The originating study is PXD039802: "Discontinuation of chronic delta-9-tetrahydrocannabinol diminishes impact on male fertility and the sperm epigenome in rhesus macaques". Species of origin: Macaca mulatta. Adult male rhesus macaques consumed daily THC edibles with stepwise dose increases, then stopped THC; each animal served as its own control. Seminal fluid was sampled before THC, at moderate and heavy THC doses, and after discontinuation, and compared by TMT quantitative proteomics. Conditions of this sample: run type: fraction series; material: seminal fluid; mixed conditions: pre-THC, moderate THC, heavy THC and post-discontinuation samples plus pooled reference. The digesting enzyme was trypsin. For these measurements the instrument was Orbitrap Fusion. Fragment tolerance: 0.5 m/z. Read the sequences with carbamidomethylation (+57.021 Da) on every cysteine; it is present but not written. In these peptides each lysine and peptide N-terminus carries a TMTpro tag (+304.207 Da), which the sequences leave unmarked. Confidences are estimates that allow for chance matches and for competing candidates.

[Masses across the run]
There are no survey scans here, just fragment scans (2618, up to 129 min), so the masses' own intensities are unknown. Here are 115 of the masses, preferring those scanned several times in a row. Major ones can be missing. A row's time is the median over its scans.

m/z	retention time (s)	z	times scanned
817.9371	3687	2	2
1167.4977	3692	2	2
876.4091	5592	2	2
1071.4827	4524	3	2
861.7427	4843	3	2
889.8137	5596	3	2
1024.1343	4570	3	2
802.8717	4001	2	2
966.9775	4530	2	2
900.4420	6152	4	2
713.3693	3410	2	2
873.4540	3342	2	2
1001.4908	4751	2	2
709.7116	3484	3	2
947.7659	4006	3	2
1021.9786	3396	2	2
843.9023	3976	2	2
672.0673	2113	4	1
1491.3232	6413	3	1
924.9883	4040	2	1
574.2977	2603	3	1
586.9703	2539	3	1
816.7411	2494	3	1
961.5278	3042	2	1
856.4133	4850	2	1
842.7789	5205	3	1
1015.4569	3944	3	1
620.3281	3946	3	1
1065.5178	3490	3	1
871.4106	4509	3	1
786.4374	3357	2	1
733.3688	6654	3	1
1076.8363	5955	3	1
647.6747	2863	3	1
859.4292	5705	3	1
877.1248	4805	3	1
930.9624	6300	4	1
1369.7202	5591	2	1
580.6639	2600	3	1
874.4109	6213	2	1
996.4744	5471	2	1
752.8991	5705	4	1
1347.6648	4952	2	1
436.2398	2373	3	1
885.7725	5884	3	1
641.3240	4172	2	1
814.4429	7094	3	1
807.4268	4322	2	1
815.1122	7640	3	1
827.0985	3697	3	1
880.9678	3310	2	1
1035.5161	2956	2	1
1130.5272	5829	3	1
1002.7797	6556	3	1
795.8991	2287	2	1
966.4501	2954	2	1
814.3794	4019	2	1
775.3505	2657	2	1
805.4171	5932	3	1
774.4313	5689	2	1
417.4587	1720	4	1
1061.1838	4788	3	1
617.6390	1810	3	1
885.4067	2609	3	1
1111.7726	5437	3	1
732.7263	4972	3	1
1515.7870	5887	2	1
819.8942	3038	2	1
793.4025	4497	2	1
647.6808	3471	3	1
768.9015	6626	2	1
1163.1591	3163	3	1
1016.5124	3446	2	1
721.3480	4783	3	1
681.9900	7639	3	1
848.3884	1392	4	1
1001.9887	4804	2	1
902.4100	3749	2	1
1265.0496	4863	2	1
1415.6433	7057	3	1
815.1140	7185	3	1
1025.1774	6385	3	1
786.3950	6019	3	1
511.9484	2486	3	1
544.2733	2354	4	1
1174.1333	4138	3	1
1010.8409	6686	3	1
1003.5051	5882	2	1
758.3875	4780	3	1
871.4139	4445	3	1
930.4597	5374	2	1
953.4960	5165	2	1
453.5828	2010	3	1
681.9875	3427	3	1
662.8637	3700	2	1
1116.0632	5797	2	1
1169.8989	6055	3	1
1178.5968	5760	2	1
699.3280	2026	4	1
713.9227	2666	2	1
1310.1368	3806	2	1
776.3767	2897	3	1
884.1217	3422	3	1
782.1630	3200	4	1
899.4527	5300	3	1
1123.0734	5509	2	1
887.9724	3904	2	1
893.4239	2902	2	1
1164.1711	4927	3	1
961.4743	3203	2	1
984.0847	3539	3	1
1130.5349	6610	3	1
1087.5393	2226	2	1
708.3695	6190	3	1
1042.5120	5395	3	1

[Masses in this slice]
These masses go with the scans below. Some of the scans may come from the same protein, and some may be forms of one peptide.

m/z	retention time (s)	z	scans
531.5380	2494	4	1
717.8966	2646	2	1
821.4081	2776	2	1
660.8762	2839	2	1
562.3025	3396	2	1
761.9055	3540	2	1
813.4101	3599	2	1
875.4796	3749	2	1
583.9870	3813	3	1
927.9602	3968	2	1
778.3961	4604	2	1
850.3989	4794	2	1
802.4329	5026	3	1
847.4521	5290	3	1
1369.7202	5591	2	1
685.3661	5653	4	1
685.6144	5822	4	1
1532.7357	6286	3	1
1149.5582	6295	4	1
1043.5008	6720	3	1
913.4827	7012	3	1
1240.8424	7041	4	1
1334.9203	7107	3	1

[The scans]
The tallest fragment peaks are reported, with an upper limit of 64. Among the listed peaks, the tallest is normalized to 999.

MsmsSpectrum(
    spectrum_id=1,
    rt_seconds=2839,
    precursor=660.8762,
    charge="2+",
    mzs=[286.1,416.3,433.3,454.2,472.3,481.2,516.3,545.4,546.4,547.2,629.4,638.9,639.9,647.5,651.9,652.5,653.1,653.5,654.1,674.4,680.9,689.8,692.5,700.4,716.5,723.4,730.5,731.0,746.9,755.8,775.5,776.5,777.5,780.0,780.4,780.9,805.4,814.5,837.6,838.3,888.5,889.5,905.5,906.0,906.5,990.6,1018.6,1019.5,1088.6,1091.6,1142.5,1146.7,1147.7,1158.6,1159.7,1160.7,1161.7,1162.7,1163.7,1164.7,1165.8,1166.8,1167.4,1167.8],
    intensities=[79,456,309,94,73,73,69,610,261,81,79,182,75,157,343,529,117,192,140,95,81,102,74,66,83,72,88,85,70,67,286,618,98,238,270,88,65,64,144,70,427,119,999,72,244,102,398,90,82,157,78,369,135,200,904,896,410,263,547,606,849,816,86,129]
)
Labelled peaks:
y2-NH3	286.1
y3	416.3
b1	433.3
y4	545.4
b2	546.4
b2 13C	547.2
b3-H2O	629.4
b3	647.5
prec-H2O^2	651.9
y5	674.4
y6	775.5
b4	776.5
b4 13C	777.5
y7	888.5
y7 13C	889.5
b5	905.5
a6	990.6
b6	1018.6
b6 13C	1019.5
b7	1146.7
b7 13C	1147.7
Top candidate: QLTEEIQR
Conf.: 99%
From: Legumain (LGMN, G7MZ11)

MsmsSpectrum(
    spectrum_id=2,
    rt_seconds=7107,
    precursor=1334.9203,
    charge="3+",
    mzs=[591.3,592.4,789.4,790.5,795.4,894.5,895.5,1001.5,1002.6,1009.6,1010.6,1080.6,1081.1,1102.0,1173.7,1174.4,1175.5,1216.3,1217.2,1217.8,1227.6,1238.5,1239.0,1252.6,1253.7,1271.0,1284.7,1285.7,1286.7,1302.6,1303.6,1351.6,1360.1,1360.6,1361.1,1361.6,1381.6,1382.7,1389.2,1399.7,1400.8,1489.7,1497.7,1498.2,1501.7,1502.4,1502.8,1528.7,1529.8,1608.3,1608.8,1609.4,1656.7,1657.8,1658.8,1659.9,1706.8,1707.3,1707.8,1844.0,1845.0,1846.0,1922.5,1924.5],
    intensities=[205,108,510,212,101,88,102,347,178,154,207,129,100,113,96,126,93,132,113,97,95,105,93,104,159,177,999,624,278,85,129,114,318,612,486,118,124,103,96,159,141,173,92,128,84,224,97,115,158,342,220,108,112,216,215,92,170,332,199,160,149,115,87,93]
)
Labelled peaks:
b3	591.3
y6	789.4
y6 13C	790.5
b5	795.4
b6	894.5
y8	1001.5
y8 13C	1002.6
b7	1009.6
y18^2	1080.6
y20^2 or b18^2	1173.7
y10	1227.6
b19^2	1238.5
b9	1252.6
y11	1284.7
y11 13C	1285.7
b20^2 or y22-H2O^2	1302.6
b21^2	1360.1
b10	1381.6
y12	1399.7
y12 13C	1400.8
y25^2	1497.7
b24^2	1501.7
y13	1528.7
y14 or b12	1657.8
y29^2	1706.8
b14	1844.0
b14 13C	1845.0
Top candidate: NGDGFVDQDEYIADMFSHEEN(+0.98)GPEPDWVLSER
Conf.: 90%
From: Reticulocalbin-3 (EGK_06383, G7NDN5)

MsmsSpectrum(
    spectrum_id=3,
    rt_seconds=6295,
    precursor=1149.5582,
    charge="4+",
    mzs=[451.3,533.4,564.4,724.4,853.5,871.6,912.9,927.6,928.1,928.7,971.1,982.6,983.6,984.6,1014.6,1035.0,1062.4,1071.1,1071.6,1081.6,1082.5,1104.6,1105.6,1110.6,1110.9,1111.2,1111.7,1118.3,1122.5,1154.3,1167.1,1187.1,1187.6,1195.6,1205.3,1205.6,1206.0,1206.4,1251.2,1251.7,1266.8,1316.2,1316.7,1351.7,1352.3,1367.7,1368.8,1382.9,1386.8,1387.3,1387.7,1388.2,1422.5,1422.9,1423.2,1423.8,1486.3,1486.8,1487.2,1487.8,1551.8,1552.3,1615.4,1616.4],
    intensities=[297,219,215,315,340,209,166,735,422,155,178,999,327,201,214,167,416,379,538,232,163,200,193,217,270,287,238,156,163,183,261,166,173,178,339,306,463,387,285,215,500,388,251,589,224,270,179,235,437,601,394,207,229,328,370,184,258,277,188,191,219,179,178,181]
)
Labelled peaks:
y1	451.3
b2	533.4
y2	564.4
y3	724.4
y4	853.5
b5	871.6
b13^2	927.6
b14^2	971.1
y5	982.6
y5 13C	983.6
b15^2	1014.6
b16^2	1071.1
y6	1081.6
y6 13C	1082.5
b18^2	1187.1
b19^2	1251.2
y8	1266.8
y9	1367.7
y9 13C	1368.8
b22^2	1386.8
b23^2	1422.5
b24^2	1486.3
Top candidate: LDPQLQLHCSDEISSLCAEEAAAQEQTGQVEECLK
Conf.: 99%
From: Golgi apparatus protein 1 (GLG1, A0A1D5Q1M7)

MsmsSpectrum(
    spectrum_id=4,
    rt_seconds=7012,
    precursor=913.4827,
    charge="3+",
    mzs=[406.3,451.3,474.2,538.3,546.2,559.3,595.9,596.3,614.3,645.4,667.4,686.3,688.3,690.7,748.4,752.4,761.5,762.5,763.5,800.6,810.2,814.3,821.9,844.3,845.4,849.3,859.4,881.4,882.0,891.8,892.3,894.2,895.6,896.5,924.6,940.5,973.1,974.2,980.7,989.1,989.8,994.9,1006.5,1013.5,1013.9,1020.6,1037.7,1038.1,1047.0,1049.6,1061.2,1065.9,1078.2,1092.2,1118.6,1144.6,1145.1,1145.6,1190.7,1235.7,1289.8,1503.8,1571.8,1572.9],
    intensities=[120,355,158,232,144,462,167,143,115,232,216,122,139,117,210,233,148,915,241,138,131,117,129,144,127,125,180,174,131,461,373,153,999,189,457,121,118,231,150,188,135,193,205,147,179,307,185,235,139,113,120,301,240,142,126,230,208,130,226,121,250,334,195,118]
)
Labelled peaks:
b1	406.3
y1	451.3
b9^2	645.4
b11^2	752.4
y4	762.5
y4 13C	763.5
b14^2	924.6
b15^2	989.1
y6	1020.6
b16^2	1037.7
y17^2	1118.6
b18^2	1144.6
b8	1190.7
y8	1235.7
b9	1289.8
b11	1503.8
Top candidate: TPEVTCVVVDVSQEEPDVK
Conf.: 99%
From: Ig-like domain-containing protein (F7HL06)

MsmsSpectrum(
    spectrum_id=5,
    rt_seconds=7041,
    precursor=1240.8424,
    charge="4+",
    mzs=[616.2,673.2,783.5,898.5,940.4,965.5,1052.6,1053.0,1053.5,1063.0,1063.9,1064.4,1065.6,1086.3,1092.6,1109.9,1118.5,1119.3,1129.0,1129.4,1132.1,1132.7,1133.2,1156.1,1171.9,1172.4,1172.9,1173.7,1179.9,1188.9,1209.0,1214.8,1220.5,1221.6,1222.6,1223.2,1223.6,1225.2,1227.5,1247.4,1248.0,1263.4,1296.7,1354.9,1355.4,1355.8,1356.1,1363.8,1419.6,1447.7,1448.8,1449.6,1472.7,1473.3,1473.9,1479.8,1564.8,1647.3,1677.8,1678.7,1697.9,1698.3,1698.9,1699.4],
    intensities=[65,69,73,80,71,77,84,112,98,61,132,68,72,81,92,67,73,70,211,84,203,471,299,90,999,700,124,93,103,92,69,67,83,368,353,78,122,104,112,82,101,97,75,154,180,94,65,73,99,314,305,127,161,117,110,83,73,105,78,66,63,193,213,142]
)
Labelled peaks:
y7	898.5
b6	965.5
b24^3	1086.3
b25^3	1129.0
y27^3	1132.7
b26^3	1171.9
y10	1221.6
y10 13C	1222.6
b28^3	1247.4
b31^3	1354.9
y12	1447.7
y12 13C	1448.8
y27^2	1698.3
Top candidate: DTSEDIEELVEPVAAHGPKIEEEEQEPEPPEPFEYIDD with an M+1 precursor
Conf.: 55%
Lower-ranked matches: DTSEDIEELVEPVAAHGPKIEEEEQ(+0.98)EPEPPEPFEYIDD - 5%; another sequence or form - 40%
From: 26S proteasome non-ATPase regulatory subunit 1 (PSMD1, H9FXF7), if the peptide is right

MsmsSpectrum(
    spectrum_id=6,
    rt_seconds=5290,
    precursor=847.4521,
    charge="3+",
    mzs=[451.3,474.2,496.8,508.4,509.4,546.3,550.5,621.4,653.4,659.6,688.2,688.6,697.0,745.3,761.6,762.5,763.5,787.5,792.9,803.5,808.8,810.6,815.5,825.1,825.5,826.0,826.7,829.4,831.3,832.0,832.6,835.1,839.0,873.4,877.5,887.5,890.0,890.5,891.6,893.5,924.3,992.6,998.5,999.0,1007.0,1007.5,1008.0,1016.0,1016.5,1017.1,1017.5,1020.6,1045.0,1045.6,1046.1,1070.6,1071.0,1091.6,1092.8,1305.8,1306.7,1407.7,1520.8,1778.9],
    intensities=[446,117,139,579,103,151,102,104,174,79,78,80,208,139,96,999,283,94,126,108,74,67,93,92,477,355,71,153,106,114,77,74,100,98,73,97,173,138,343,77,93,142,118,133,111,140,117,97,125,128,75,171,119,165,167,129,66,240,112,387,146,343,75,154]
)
Relative to scan 4, the neutral mass is about 198.09 Da lighter. Shared peaks include that scan's y1, y4 and y6. Moved by the same mass, divided by the ion's charge: scan 4's b8 to 992.6 (b6 here), b9 to 1091.6 (b7 here), b9^2 to 546.3 (b7^2 here), b11 to 1305.8 (b9 here), b11^2 to 653.4 (b9^2 here).
Labelled peaks:
y1	451.3
b6^2	496.8
b7^2	546.3
y2	550.5
b9^2	653.4
b10-H2O^2	688.2
b10^2	697.0
y4	762.5
y4 13C	763.5
y12-H2O^2	815.5
b12^2	825.5
b13^2	890.0
y5	891.6
b5	893.5
b6	992.6
y6	1020.6
b7	1091.6
b7 13C	1092.8
b9	1305.8
b9 13C	1306.7
b11	1520.8
b13	1778.9
Top candidate: EVTCVVVDVSQEEPDVK
Conf.: 99%
From: Ig-like domain-containing protein (F7HL06)

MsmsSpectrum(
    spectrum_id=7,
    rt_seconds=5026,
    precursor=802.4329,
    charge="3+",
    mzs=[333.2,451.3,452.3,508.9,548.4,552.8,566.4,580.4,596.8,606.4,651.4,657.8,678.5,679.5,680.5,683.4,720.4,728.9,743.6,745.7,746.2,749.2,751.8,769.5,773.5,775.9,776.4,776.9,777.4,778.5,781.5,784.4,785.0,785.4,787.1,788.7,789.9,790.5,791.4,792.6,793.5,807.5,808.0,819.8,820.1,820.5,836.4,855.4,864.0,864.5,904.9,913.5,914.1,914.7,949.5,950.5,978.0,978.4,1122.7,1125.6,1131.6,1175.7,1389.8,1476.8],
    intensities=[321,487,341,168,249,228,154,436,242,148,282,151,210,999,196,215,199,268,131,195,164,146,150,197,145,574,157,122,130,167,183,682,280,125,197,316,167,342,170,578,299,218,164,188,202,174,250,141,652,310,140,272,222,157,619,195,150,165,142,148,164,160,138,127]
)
Labelled peaks:
y1	451.3
y6^2	508.9
y7^2	566.4
y2	580.4
y3	679.5
y10^2	728.9
y4	792.6
y4 13C	793.5
b11^2	807.5
b4	836.4
b12^2	864.0
b13^2	913.5
b5	949.5
b5 13C	950.5
y7	1131.6
b7	1175.7
b9	1389.8
b10	1476.8
Top candidate: EICEIPEVDSHLVEK
Conf.: 99%
From: Transcobalamin-2 (TCN2, F7G1U8)

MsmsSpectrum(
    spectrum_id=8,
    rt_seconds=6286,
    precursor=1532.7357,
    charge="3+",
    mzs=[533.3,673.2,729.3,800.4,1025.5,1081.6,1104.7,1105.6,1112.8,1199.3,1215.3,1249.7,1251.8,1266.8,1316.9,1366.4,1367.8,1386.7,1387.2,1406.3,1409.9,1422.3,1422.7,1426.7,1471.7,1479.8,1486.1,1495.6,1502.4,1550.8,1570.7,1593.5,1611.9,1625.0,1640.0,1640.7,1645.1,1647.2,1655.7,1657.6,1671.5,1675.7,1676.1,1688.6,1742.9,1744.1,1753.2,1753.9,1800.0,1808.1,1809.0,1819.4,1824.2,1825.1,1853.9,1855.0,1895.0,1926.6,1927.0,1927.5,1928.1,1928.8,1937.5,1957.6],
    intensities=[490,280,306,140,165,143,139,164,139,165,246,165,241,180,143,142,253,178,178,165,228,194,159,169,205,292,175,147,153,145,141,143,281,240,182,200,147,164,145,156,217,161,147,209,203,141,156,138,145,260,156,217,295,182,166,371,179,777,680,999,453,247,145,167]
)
Labelled peaks:
b2	533.3
y6	1081.6
b7	1112.8
b8	1249.7
y8	1266.8
y9	1367.8
b22^2	1386.7
b9	1409.9
b23^2	1422.3
b10-NH3	1479.8
y25^2	1550.8
b11	1611.9
y11	1625.0
y28^2	1742.9
y12	1753.9
b30^2	1808.1
b13	1853.9
Top candidate: LDPQLQLHCSDEISSLCAEEAAAQ(+0.98)EQTGQVEECLK
Conf.: 40%
Lower-ranked matches: LDPQLQLHCSDEISSLCAEEAAAQEQTGQVEECLK with an M+1 precursor - 30%; LDPQLQLHCSDEISSLCAEEAAAQEQ(+0.98)TGQVEECLK - 10%; another sequence or form - 20%
From: Golgi apparatus protein 1 (GLG1, A0A1D5Q1M7), if the peptide is right

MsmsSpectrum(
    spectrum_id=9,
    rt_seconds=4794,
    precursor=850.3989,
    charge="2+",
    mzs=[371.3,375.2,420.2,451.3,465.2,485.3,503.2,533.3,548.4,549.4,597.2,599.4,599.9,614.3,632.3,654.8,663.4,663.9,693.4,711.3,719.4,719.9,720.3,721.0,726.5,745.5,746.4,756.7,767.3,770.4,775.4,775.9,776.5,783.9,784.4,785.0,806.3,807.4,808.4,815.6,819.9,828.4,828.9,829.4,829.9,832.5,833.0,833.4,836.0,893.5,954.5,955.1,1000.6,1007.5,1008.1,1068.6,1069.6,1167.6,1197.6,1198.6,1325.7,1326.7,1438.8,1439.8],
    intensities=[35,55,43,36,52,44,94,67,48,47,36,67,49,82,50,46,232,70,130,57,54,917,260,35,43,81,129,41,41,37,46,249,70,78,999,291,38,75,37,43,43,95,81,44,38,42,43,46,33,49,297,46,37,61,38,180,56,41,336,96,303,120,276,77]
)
Labelled peaks:
y3	375.2
b1	420.2
y4-H2O	485.3
y4	503.2
b2	533.3
y5-H2O	614.3
y5	632.3
b3	693.4
y6	746.4
b4	807.4
b4 13C	808.4
y7	893.5
b5	954.5
y8	1007.5
b6	1068.6
b6 13C	1069.6
y9	1167.6
b7	1197.6
b7 13C	1198.6
b8	1325.7
b8 13C	1326.7
b9	1438.8
b9 13C	1439.8
Top candidate: DLCNFNEQLEN
Conf.: 99%
From: CD59 glycoprotein (C14H11orf91, A0A5F8AJX4)

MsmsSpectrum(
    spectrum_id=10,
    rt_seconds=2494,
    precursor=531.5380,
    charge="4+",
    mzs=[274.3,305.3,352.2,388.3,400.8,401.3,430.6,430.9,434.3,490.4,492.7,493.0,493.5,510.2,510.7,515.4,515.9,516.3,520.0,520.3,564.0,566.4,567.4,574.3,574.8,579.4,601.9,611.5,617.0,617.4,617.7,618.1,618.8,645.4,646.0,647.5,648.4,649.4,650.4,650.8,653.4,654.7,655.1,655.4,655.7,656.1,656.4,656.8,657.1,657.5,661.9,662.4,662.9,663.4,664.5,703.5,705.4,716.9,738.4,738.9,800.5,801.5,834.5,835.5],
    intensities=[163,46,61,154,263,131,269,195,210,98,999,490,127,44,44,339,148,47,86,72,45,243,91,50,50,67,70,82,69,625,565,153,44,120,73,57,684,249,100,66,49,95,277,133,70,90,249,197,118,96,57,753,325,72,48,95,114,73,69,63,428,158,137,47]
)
Labelled peaks:
y2	274.3
y5^2	352.2
y6^2	400.8
y8^3	430.9
b1	434.3
y10^3	492.7
b2-H2O	515.4
y4	566.4
y4 13C	567.4
y7^2	617.0
b11^3	617.7
y8^2	645.4
b3	648.4
b3 13C	649.4
b7^2	662.4
y5	703.5
b4	705.4
y10^2	738.4
y6	800.5
y6 13C	801.5
b5	834.5
b5 13C	835.5
Top candidate: EVDGEGKPHYEVR
Conf.: 99%
From: Dipeptidyl peptidase 3 (DPP3, G7NC55)

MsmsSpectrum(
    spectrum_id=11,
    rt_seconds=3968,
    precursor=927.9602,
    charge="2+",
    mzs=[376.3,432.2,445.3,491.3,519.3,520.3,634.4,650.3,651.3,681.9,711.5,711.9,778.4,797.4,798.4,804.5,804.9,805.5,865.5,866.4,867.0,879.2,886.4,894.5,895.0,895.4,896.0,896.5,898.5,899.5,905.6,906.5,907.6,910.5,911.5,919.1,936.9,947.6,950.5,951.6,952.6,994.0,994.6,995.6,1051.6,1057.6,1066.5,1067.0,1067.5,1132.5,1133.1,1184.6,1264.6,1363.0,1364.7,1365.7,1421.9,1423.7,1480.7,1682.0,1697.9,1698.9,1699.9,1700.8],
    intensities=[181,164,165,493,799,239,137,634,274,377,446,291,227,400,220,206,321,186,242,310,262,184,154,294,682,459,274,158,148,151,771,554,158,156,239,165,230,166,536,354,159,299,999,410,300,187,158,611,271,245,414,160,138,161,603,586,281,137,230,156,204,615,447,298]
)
Labelled peaks:
b1	376.3
y5	445.3
b2	491.3
b5	778.4
y9	905.6
y9 13C	906.5
prec-H2O^2	919.1
b7	950.5
b7 13C	951.6
y14	1364.7
y14 13C	1365.7
Top candidate: ADTGEGDFLAEGGGVR
Conf.: 90%
From: Fibrinogen alpha chain (FGA, F6UZ60)

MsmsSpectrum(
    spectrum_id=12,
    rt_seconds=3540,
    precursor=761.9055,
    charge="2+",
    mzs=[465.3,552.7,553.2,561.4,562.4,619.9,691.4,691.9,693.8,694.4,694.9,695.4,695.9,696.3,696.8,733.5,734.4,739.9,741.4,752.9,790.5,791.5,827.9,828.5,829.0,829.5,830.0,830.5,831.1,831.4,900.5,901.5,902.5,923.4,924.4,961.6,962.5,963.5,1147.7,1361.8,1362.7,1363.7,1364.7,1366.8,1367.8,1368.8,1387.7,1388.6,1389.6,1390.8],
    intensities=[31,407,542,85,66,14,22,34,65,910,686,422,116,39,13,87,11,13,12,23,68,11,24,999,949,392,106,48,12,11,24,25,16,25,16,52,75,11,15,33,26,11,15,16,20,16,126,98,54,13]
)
Labelled peaks:
y5	561.4
b3	562.4
y7	733.5
y7 13C	734.4
prec-H2O^2	752.9
b5	790.5
b5 13C	791.5
y9	961.6
b7	962.5
b7 13C	963.5
Top candidate: AADLDGDLTATR
Conf.: 90%
From: Reticulocalbin-3 (EGK_06383, G7NDN5)

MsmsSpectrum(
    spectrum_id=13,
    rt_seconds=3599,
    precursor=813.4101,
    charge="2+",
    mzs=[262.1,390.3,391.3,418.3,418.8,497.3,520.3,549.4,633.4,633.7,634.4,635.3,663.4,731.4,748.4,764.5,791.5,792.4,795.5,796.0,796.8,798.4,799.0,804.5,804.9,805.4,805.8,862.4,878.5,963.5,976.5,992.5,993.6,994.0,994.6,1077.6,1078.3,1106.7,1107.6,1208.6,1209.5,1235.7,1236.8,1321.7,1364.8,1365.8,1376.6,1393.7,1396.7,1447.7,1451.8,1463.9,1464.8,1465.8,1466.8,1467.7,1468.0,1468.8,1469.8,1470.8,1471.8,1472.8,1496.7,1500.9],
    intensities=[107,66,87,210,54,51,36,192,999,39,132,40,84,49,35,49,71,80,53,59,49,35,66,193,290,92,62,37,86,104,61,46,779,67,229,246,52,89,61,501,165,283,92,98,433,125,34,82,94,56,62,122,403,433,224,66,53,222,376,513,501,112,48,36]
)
Labelled peaks:
y2	262.1
a1	390.3
y3	391.3
b1	418.3
y4	520.3
b2	549.4
y5	633.4
b3	663.4
y6-NH3	731.4
y6	748.4
b4	764.5
prec-H2O^2	804.5
y7	862.4
b5	878.5
y8	963.5
b6-NH3	976.5
b6	993.6
y9	1077.6
b7	1106.7
b7 13C	1107.6
y10	1208.6
y10 13C	1209.5
b8	1235.7
b8 13C	1236.8
b9	1364.8
b9 13C	1365.8
b10	1451.8
Top candidate: LMNTNDLEESR
Conf.: 99%
From: Legumain (LGMN, G7MZ11)

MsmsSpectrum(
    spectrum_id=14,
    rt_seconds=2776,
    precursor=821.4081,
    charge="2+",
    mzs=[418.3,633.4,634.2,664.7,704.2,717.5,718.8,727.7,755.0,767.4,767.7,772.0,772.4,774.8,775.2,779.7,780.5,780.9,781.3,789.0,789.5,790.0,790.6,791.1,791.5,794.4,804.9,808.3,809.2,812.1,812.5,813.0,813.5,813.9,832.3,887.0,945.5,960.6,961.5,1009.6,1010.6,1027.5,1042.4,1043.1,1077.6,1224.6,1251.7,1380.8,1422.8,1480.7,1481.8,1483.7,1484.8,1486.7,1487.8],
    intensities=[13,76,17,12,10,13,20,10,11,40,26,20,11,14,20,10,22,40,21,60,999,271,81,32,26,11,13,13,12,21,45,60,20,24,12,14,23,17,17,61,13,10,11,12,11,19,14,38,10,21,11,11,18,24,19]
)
Against scan 13, this peptide measures about 16.00 Da heavier. Recurring here: scan 13's y5. Moved by the same mass: scan 13's b4 to 780.5, b6 to 1009.6, b8 to 1251.7, b9 to 1380.8.
Labelled peaks:
y5	633.4
y5 13C	634.2
b4	780.5
prec-H2O^2	812.5
y8-H2O	945.5
b6	1009.6
b6 13C	1010.6
b8	1251.7
b9	1380.8
Top candidate: LM(+15.99)NTNDLEESR
Conf.: 90%
From: Legumain (LGMN, G7MZ11)

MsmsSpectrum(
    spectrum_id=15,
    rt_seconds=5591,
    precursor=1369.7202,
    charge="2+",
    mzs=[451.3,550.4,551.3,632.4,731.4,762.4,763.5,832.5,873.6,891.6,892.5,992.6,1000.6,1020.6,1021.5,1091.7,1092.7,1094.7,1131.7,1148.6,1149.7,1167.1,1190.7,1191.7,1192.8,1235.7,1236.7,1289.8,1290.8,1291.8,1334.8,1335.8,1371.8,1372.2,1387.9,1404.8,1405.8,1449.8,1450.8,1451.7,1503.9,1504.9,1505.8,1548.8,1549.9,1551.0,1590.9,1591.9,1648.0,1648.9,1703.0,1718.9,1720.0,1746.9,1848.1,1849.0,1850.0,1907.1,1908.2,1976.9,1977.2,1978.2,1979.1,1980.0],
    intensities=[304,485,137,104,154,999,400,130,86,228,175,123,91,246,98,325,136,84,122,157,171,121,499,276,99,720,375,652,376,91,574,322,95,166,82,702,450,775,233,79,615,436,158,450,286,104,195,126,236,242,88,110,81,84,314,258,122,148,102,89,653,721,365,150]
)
The same neutral mass as scan 4, at another charge, but 24 min earlier. Recurring here: that scan's b8, b9, b11, y1, y4, y6 and y8.
Labelled peaks:
y1	451.3
y2	550.4
y2 13C	551.3
b3	632.4
b4	731.4
y4	762.4
y4 13C	763.5
b5	832.5
y5-H2O	873.6
y5	891.6
b6	992.6
y6	1020.6
y6 13C	1021.5
b7	1091.7
b7 13C	1092.7
y7-NH3	1131.7
y7	1148.6
b8	1190.7
b8 13C	1191.7
y8	1235.7
y8 13C	1236.7
b9	1289.8
b9 13C	1290.8
y9	1334.8
y9 13C	1335.8
b10	1404.8
b10 13C	1405.8
y10	1449.8
y10 13C	1450.8
b11	1503.9
b11 13C	1504.9
y11	1548.8
y11 13C	1549.9
b12	1590.9
b12 13C	1591.9
y12	1648.0
y12 13C	1648.9
b13	1718.9
b13 13C	1720.0
y13	1746.9
b14	1848.1
b14 13C	1849.0
y14	1907.1
y14 13C	1908.2
Top candidate: TPEVTCVVVDVSQEEPDVK
Conf.: 99%
From: Ig-like domain-containing protein (F7HL06)

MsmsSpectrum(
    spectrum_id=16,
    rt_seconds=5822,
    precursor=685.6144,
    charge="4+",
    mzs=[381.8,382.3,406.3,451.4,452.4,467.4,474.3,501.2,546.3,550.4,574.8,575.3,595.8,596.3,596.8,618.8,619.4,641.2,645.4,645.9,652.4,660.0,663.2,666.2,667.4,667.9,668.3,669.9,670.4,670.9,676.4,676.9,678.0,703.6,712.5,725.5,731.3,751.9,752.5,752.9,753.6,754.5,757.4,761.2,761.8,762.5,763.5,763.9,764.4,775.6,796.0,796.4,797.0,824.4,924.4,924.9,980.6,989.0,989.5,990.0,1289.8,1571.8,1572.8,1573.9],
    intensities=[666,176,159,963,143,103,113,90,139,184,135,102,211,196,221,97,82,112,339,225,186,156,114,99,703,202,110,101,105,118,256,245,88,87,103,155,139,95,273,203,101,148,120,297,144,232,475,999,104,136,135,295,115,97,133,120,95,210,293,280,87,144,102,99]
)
Labelled peaks:
y4^2	381.8
b1	406.3
y1	451.4
y1 13C	452.4
y2	550.4
y7^2	574.8
b9^2	645.4
y9^2	667.4
y10^2	725.5
b4	731.3
b11^2	752.5
y4	762.5
b12^2	796.4
y12^2	824.4
b14^2	924.4
b15^2	989.0
b9	1289.8
Top candidate: TPEVTCVVVDVSQEEPDVK with an M+1 precursor
Conf.: 95%
From: Ig-like domain-containing protein (F7HL06)

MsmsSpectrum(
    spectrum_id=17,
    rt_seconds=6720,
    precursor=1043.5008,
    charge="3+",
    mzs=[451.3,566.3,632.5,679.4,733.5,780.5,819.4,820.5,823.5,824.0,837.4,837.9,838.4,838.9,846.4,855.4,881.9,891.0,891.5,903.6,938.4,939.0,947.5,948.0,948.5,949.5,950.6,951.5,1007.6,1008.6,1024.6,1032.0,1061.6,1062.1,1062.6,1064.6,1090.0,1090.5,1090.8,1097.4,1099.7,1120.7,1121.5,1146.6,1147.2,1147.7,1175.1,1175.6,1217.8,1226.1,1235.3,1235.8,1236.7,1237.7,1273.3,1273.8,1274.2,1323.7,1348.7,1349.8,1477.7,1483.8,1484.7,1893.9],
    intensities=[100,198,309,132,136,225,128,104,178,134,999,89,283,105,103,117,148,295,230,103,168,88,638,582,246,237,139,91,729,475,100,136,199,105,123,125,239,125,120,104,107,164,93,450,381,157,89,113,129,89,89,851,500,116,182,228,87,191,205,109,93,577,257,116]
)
Labelled peaks:
y3	451.3
y4	566.3
b3	632.5
y5	679.4
b4	733.5
y6	780.5
y7-H2O	819.4
y15^2	823.5
y7	837.4
b13-H2O^2	846.4
b13^2	855.4
b14-H2O^2	881.9
b14^2	891.0
y16^2	903.6
b15^2	947.5
y8	950.6
y8 13C	951.5
y9	1007.6
y9 13C	1008.6
b17^2	1061.6
b7	1064.6
b18^2	1090.0
y20^2	1090.8
y10	1120.7
y10 13C	1121.5
b19^2	1146.6
b20^2	1175.1
y11	1235.8
y11 13C	1236.7
b22-H2O^2	1273.3
b10	1323.7
y12	1348.7
y12 13C	1349.8
b25^2	1477.7
b11	1483.8
b11 13C	1484.7
b15	1893.9
Top candidate: EVVTSEDGSDCPEAIDLGIGTLDEFR
Conf.: 99%
From: Fibrinogen alpha chain (FGA, F6UZ60)

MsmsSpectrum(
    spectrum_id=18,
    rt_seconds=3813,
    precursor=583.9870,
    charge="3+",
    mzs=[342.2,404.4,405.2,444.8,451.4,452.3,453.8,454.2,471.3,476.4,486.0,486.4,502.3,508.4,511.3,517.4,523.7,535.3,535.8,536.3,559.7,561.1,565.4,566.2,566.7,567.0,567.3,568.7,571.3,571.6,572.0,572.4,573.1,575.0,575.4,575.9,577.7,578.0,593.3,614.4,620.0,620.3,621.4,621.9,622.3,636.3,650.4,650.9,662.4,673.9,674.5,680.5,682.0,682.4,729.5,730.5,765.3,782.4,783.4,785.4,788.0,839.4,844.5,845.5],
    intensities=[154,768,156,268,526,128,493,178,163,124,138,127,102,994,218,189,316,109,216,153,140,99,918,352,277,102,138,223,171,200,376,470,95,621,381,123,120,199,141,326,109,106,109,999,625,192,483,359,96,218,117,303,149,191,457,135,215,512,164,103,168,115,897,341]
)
Labelled peaks:
b1	404.4
y1	451.4
y1 13C	452.3
y6^2	453.8
b6^2	471.3
y2	508.4
y7^2	511.3
y3	565.4
y3 13C	566.2
b8^2	593.3
b9^2	621.9
b10^2	650.4
y4-H2O	662.4
y10^2	673.9
y4	680.5
b4	729.5
b4 13C	730.5
b5	844.5
b5 13C	845.5
Top candidate: VPIDDPEDGGK
Conf.: 99%
From: Legumain (LGMN, G7MZ11)

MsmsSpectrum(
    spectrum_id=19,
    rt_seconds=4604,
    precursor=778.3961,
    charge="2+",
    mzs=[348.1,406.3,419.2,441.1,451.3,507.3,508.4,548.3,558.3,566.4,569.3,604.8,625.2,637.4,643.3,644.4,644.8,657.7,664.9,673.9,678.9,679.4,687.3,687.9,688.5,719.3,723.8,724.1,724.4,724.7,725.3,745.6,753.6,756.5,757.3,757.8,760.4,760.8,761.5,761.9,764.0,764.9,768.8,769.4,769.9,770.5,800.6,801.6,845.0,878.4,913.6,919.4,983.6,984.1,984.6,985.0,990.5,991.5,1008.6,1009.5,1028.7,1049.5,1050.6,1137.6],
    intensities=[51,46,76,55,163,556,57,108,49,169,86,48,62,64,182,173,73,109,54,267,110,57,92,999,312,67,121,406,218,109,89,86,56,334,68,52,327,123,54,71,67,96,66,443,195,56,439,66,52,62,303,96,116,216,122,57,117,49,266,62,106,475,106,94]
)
Labelled peaks:
b1	406.3
y4	441.1
b2	507.3
b2 13C	508.4
y6-H2O	625.2
y6	643.3
y7	756.5
y7 13C	757.3
prec-H2O^2	769.4
b5	800.6
b5 13C	801.6
b6	913.6
b7	1028.7
y10	1049.5
y10 13C	1050.6
Top candidate: TTPPVLDSDGSY
Conf.: 99%
From: Ig-like domain-containing protein (F7HL06)

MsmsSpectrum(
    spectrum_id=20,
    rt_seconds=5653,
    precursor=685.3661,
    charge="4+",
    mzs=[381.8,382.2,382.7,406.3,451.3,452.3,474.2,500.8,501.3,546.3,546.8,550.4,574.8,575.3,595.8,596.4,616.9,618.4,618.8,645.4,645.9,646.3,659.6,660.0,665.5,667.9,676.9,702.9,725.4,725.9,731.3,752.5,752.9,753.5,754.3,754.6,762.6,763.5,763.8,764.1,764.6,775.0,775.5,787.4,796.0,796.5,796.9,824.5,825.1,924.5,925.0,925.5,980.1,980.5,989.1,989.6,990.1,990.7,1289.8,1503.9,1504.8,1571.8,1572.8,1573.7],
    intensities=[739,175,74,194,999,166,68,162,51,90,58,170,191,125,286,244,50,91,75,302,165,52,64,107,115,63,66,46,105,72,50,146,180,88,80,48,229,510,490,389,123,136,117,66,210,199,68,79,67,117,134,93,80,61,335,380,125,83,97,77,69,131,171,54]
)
The same neutral mass as scan 4, in a different charge state, but 23 min earlier. Recurring here: scan 4's b9, b9^2, b11, b11^2, b14^2, b15^2, y1 and y4.
Labelled peaks:
y4^2	381.8
b1	406.3
y1	451.3
y1 13C	452.3
y2	550.4
y7^2	574.8
b8^2	595.8
y8^2	618.4
b9^2	645.4
y3	665.5
y9^2	667.9
b10^2	702.9
y10^2	725.4
b4	731.3
b11^2	752.5
y4	762.6
y11^2	775.0
b12^2	796.0
y12^2	824.5
b14^2	924.5
b15-H2O^2	980.1
b15^2	989.1
b9	1289.8
b11	1503.9
b11 13C	1504.8
b12-H2O	1572.8
b12-H2O 13C	1573.7
Top candidate: TPEVTCVVVDVSQEEPDVK
Conf.: 99%
From: Ig-like domain-containing protein (F7HL06)

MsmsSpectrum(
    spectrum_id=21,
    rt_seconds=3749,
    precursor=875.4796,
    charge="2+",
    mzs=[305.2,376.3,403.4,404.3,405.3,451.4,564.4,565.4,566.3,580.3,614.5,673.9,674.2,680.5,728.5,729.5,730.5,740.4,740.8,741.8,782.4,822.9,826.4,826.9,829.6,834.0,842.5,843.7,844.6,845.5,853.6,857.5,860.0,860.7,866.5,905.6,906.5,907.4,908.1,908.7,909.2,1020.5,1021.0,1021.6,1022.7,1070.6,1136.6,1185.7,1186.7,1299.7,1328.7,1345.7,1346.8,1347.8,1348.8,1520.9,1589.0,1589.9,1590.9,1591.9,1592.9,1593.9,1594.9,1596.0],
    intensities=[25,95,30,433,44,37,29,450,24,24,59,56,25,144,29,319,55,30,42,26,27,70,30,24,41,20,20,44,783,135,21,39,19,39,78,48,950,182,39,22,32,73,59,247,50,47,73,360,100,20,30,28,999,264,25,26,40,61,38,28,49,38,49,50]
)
The same neutral mass as scan 18, in a different charge state. Shared peaks include that scan's b1, b4, b5, y1, y3, y4 and y10^2.
Labelled peaks:
a1	376.3
b1	404.3
y1	451.4
y3	565.4
y3 13C	566.3
b3	614.5
y10^2	673.9
y4	680.5
b4	729.5
b4 13C	730.5
b5-H2O	826.4
b5	844.6
b5 13C	845.5
prec-H2O^2	866.5
y6	906.5
y6 13C	907.4
y7	1021.6
y7 13C	1022.7
b7	1070.6
y8	1136.6
b8	1185.7
b8 13C	1186.7
b10	1299.7
y10-H2O	1328.7
y10	1346.8
y10 13C	1347.8
Top candidate: VPIDDPEDGGK
Conf.: 99%
From: Legumain (LGMN, G7MZ11)

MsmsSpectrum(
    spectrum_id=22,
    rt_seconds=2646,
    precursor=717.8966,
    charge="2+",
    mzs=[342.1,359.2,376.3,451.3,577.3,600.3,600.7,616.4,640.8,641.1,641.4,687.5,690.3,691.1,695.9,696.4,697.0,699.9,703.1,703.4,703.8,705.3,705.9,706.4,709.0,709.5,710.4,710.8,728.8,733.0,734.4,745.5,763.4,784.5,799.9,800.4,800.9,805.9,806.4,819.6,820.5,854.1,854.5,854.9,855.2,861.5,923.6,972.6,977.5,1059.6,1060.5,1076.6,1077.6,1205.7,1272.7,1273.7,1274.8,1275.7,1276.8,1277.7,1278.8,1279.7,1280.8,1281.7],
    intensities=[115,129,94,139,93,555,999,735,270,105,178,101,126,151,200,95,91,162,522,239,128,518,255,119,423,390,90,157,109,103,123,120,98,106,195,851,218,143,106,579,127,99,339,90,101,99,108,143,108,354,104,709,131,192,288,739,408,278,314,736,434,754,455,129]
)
Labelled peaks:
y3-NH3	342.1
y3	359.2
b1	376.3
b3	577.3
y6	616.4
b4	690.3
prec-H2O^2	709.0
y7	745.5
b5	819.6
b5 13C	820.5
y9	972.6
b7	977.5
y10	1059.6
y10 13C	1060.5
b8	1076.6
b8 13C	1077.6
Top candidate: ASNLETGVPSR
Conf.: 99%
From: Ig-like domain-containing protein (A0A1D5QRB6)

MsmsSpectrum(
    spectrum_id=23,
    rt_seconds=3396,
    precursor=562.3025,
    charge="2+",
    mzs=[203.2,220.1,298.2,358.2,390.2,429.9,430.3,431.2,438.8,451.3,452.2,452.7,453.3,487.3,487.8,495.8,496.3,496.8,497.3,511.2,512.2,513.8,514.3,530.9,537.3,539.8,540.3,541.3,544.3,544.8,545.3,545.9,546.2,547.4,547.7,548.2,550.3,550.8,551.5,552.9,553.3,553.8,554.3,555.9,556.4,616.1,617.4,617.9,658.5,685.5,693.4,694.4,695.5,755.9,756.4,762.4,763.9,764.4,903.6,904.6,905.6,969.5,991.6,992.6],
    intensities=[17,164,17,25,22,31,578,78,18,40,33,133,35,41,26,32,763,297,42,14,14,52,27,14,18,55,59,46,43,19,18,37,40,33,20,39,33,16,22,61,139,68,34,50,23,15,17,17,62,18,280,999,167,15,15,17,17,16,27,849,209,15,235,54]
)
Labelled peaks:
y2	220.1
y4	430.3
y4 13C	431.2
prec-H2O^2	553.3
b3	694.4
b3 13C	695.5
b5	904.6
b5 13C	905.6
b6	991.6
b6 13C	992.6
Top candidate: M(+15.99)IEPISN
Conf.: 90%
From: Epididymal protein 3B (EDDM3B, F7G6N7)

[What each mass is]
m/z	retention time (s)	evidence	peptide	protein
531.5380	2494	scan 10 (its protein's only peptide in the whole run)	EVDGEGKPHYEVR	DPP3 (rests on one peptide)
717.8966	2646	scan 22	ASNLETGVPSR	Ig-like domain-containing protein (A0A1D5QRB6)
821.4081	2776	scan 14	LM(+15.99)NTNDLEESR	LGMN
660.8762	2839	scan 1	QLTEEIQR	LGMN
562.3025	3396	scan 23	M(+15.99)IEPISN	EDDM3B
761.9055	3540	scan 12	AADLDGDLTATR	Reticulocalbin-3 (G7NDN5)
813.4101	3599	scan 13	LMNTNDLEESR	LGMN
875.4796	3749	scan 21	VPIDDPEDGGK	LGMN
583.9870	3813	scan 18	VPIDDPEDGGK	LGMN
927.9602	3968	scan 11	ADTGEGDFLAEGGGVR	FGA
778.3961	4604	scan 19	TTPPVLDSDGSY	Ig-like domain-containing protein (F7HL06)
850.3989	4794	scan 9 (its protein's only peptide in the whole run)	DLCNFNEQLEN	C14H11orf91 (rests on one peptide)
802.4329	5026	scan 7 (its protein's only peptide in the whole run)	EICEIPEVDSHLVEK	TCN2 (rests on one peptide)
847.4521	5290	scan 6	EVTCVVVDVSQEEPDVK	Ig-like domain-containing protein (F7HL06)
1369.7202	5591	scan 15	TPEVTCVVVDVSQEEPDVK	Ig-like domain-containing protein (F7HL06)
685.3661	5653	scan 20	TPEVTCVVVDVSQEEPDVK	Ig-like domain-containing protein (F7HL06)
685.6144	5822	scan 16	TPEVTCVVVDVSQEEPDVK with an M+1 precursor	Ig-like domain-containing protein (F7HL06)
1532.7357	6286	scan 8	LDPQLQLHCSDEISSLCAEEAAAQ(+0.98)EQTGQVEECLK (only a guess)	GLG1, if the peptide is right
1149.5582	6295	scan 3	LDPQLQLHCSDEISSLCAEEAAAQEQTGQVEECLK	GLG1
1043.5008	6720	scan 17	EVVTSEDGSDCPEAIDLGIGTLDEFR	FGA
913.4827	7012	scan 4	TPEVTCVVVDVSQEEPDVK	Ig-like domain-containing protein (F7HL06)
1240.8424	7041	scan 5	DTSEDIEELVEPVAAHGPKIEEEEQEPEPPEPFEYIDD with an M+1 precursor (uncertain)	PSMD1, if the peptide is right
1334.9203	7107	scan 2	NGDGFVDQDEYIADMFSHEEN(+0.98)GPEPDWVLSER	Reticulocalbin-3 (G7NDN5)

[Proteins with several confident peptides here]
- Scans 1, 13, 14, 18 and 21: 3 peptides of Legumain (LGMN, G7MZ11). These scans cover residues 18-28 and 319-337 of its 433 residues.
- Scans 2 and 12: 2 peptides of Reticulocalbin-3 (EGK_06383, G7NDN5). These scans cover residues 92-103 and 133-164 of its 246 residues.
- Scans 4, 6, 15, 16, 19 and 20: 3 peptides of Ig-like domain-containing protein (F7HL06). These scans cover residues 173-191 and 310-321 of its 438 residues.
- Scans 11 and 17: 2 peptides of Fibrinogen alpha chain (FGA, F6UZ60). These scans cover residues 47-62 and 547-572 of its 928 residues.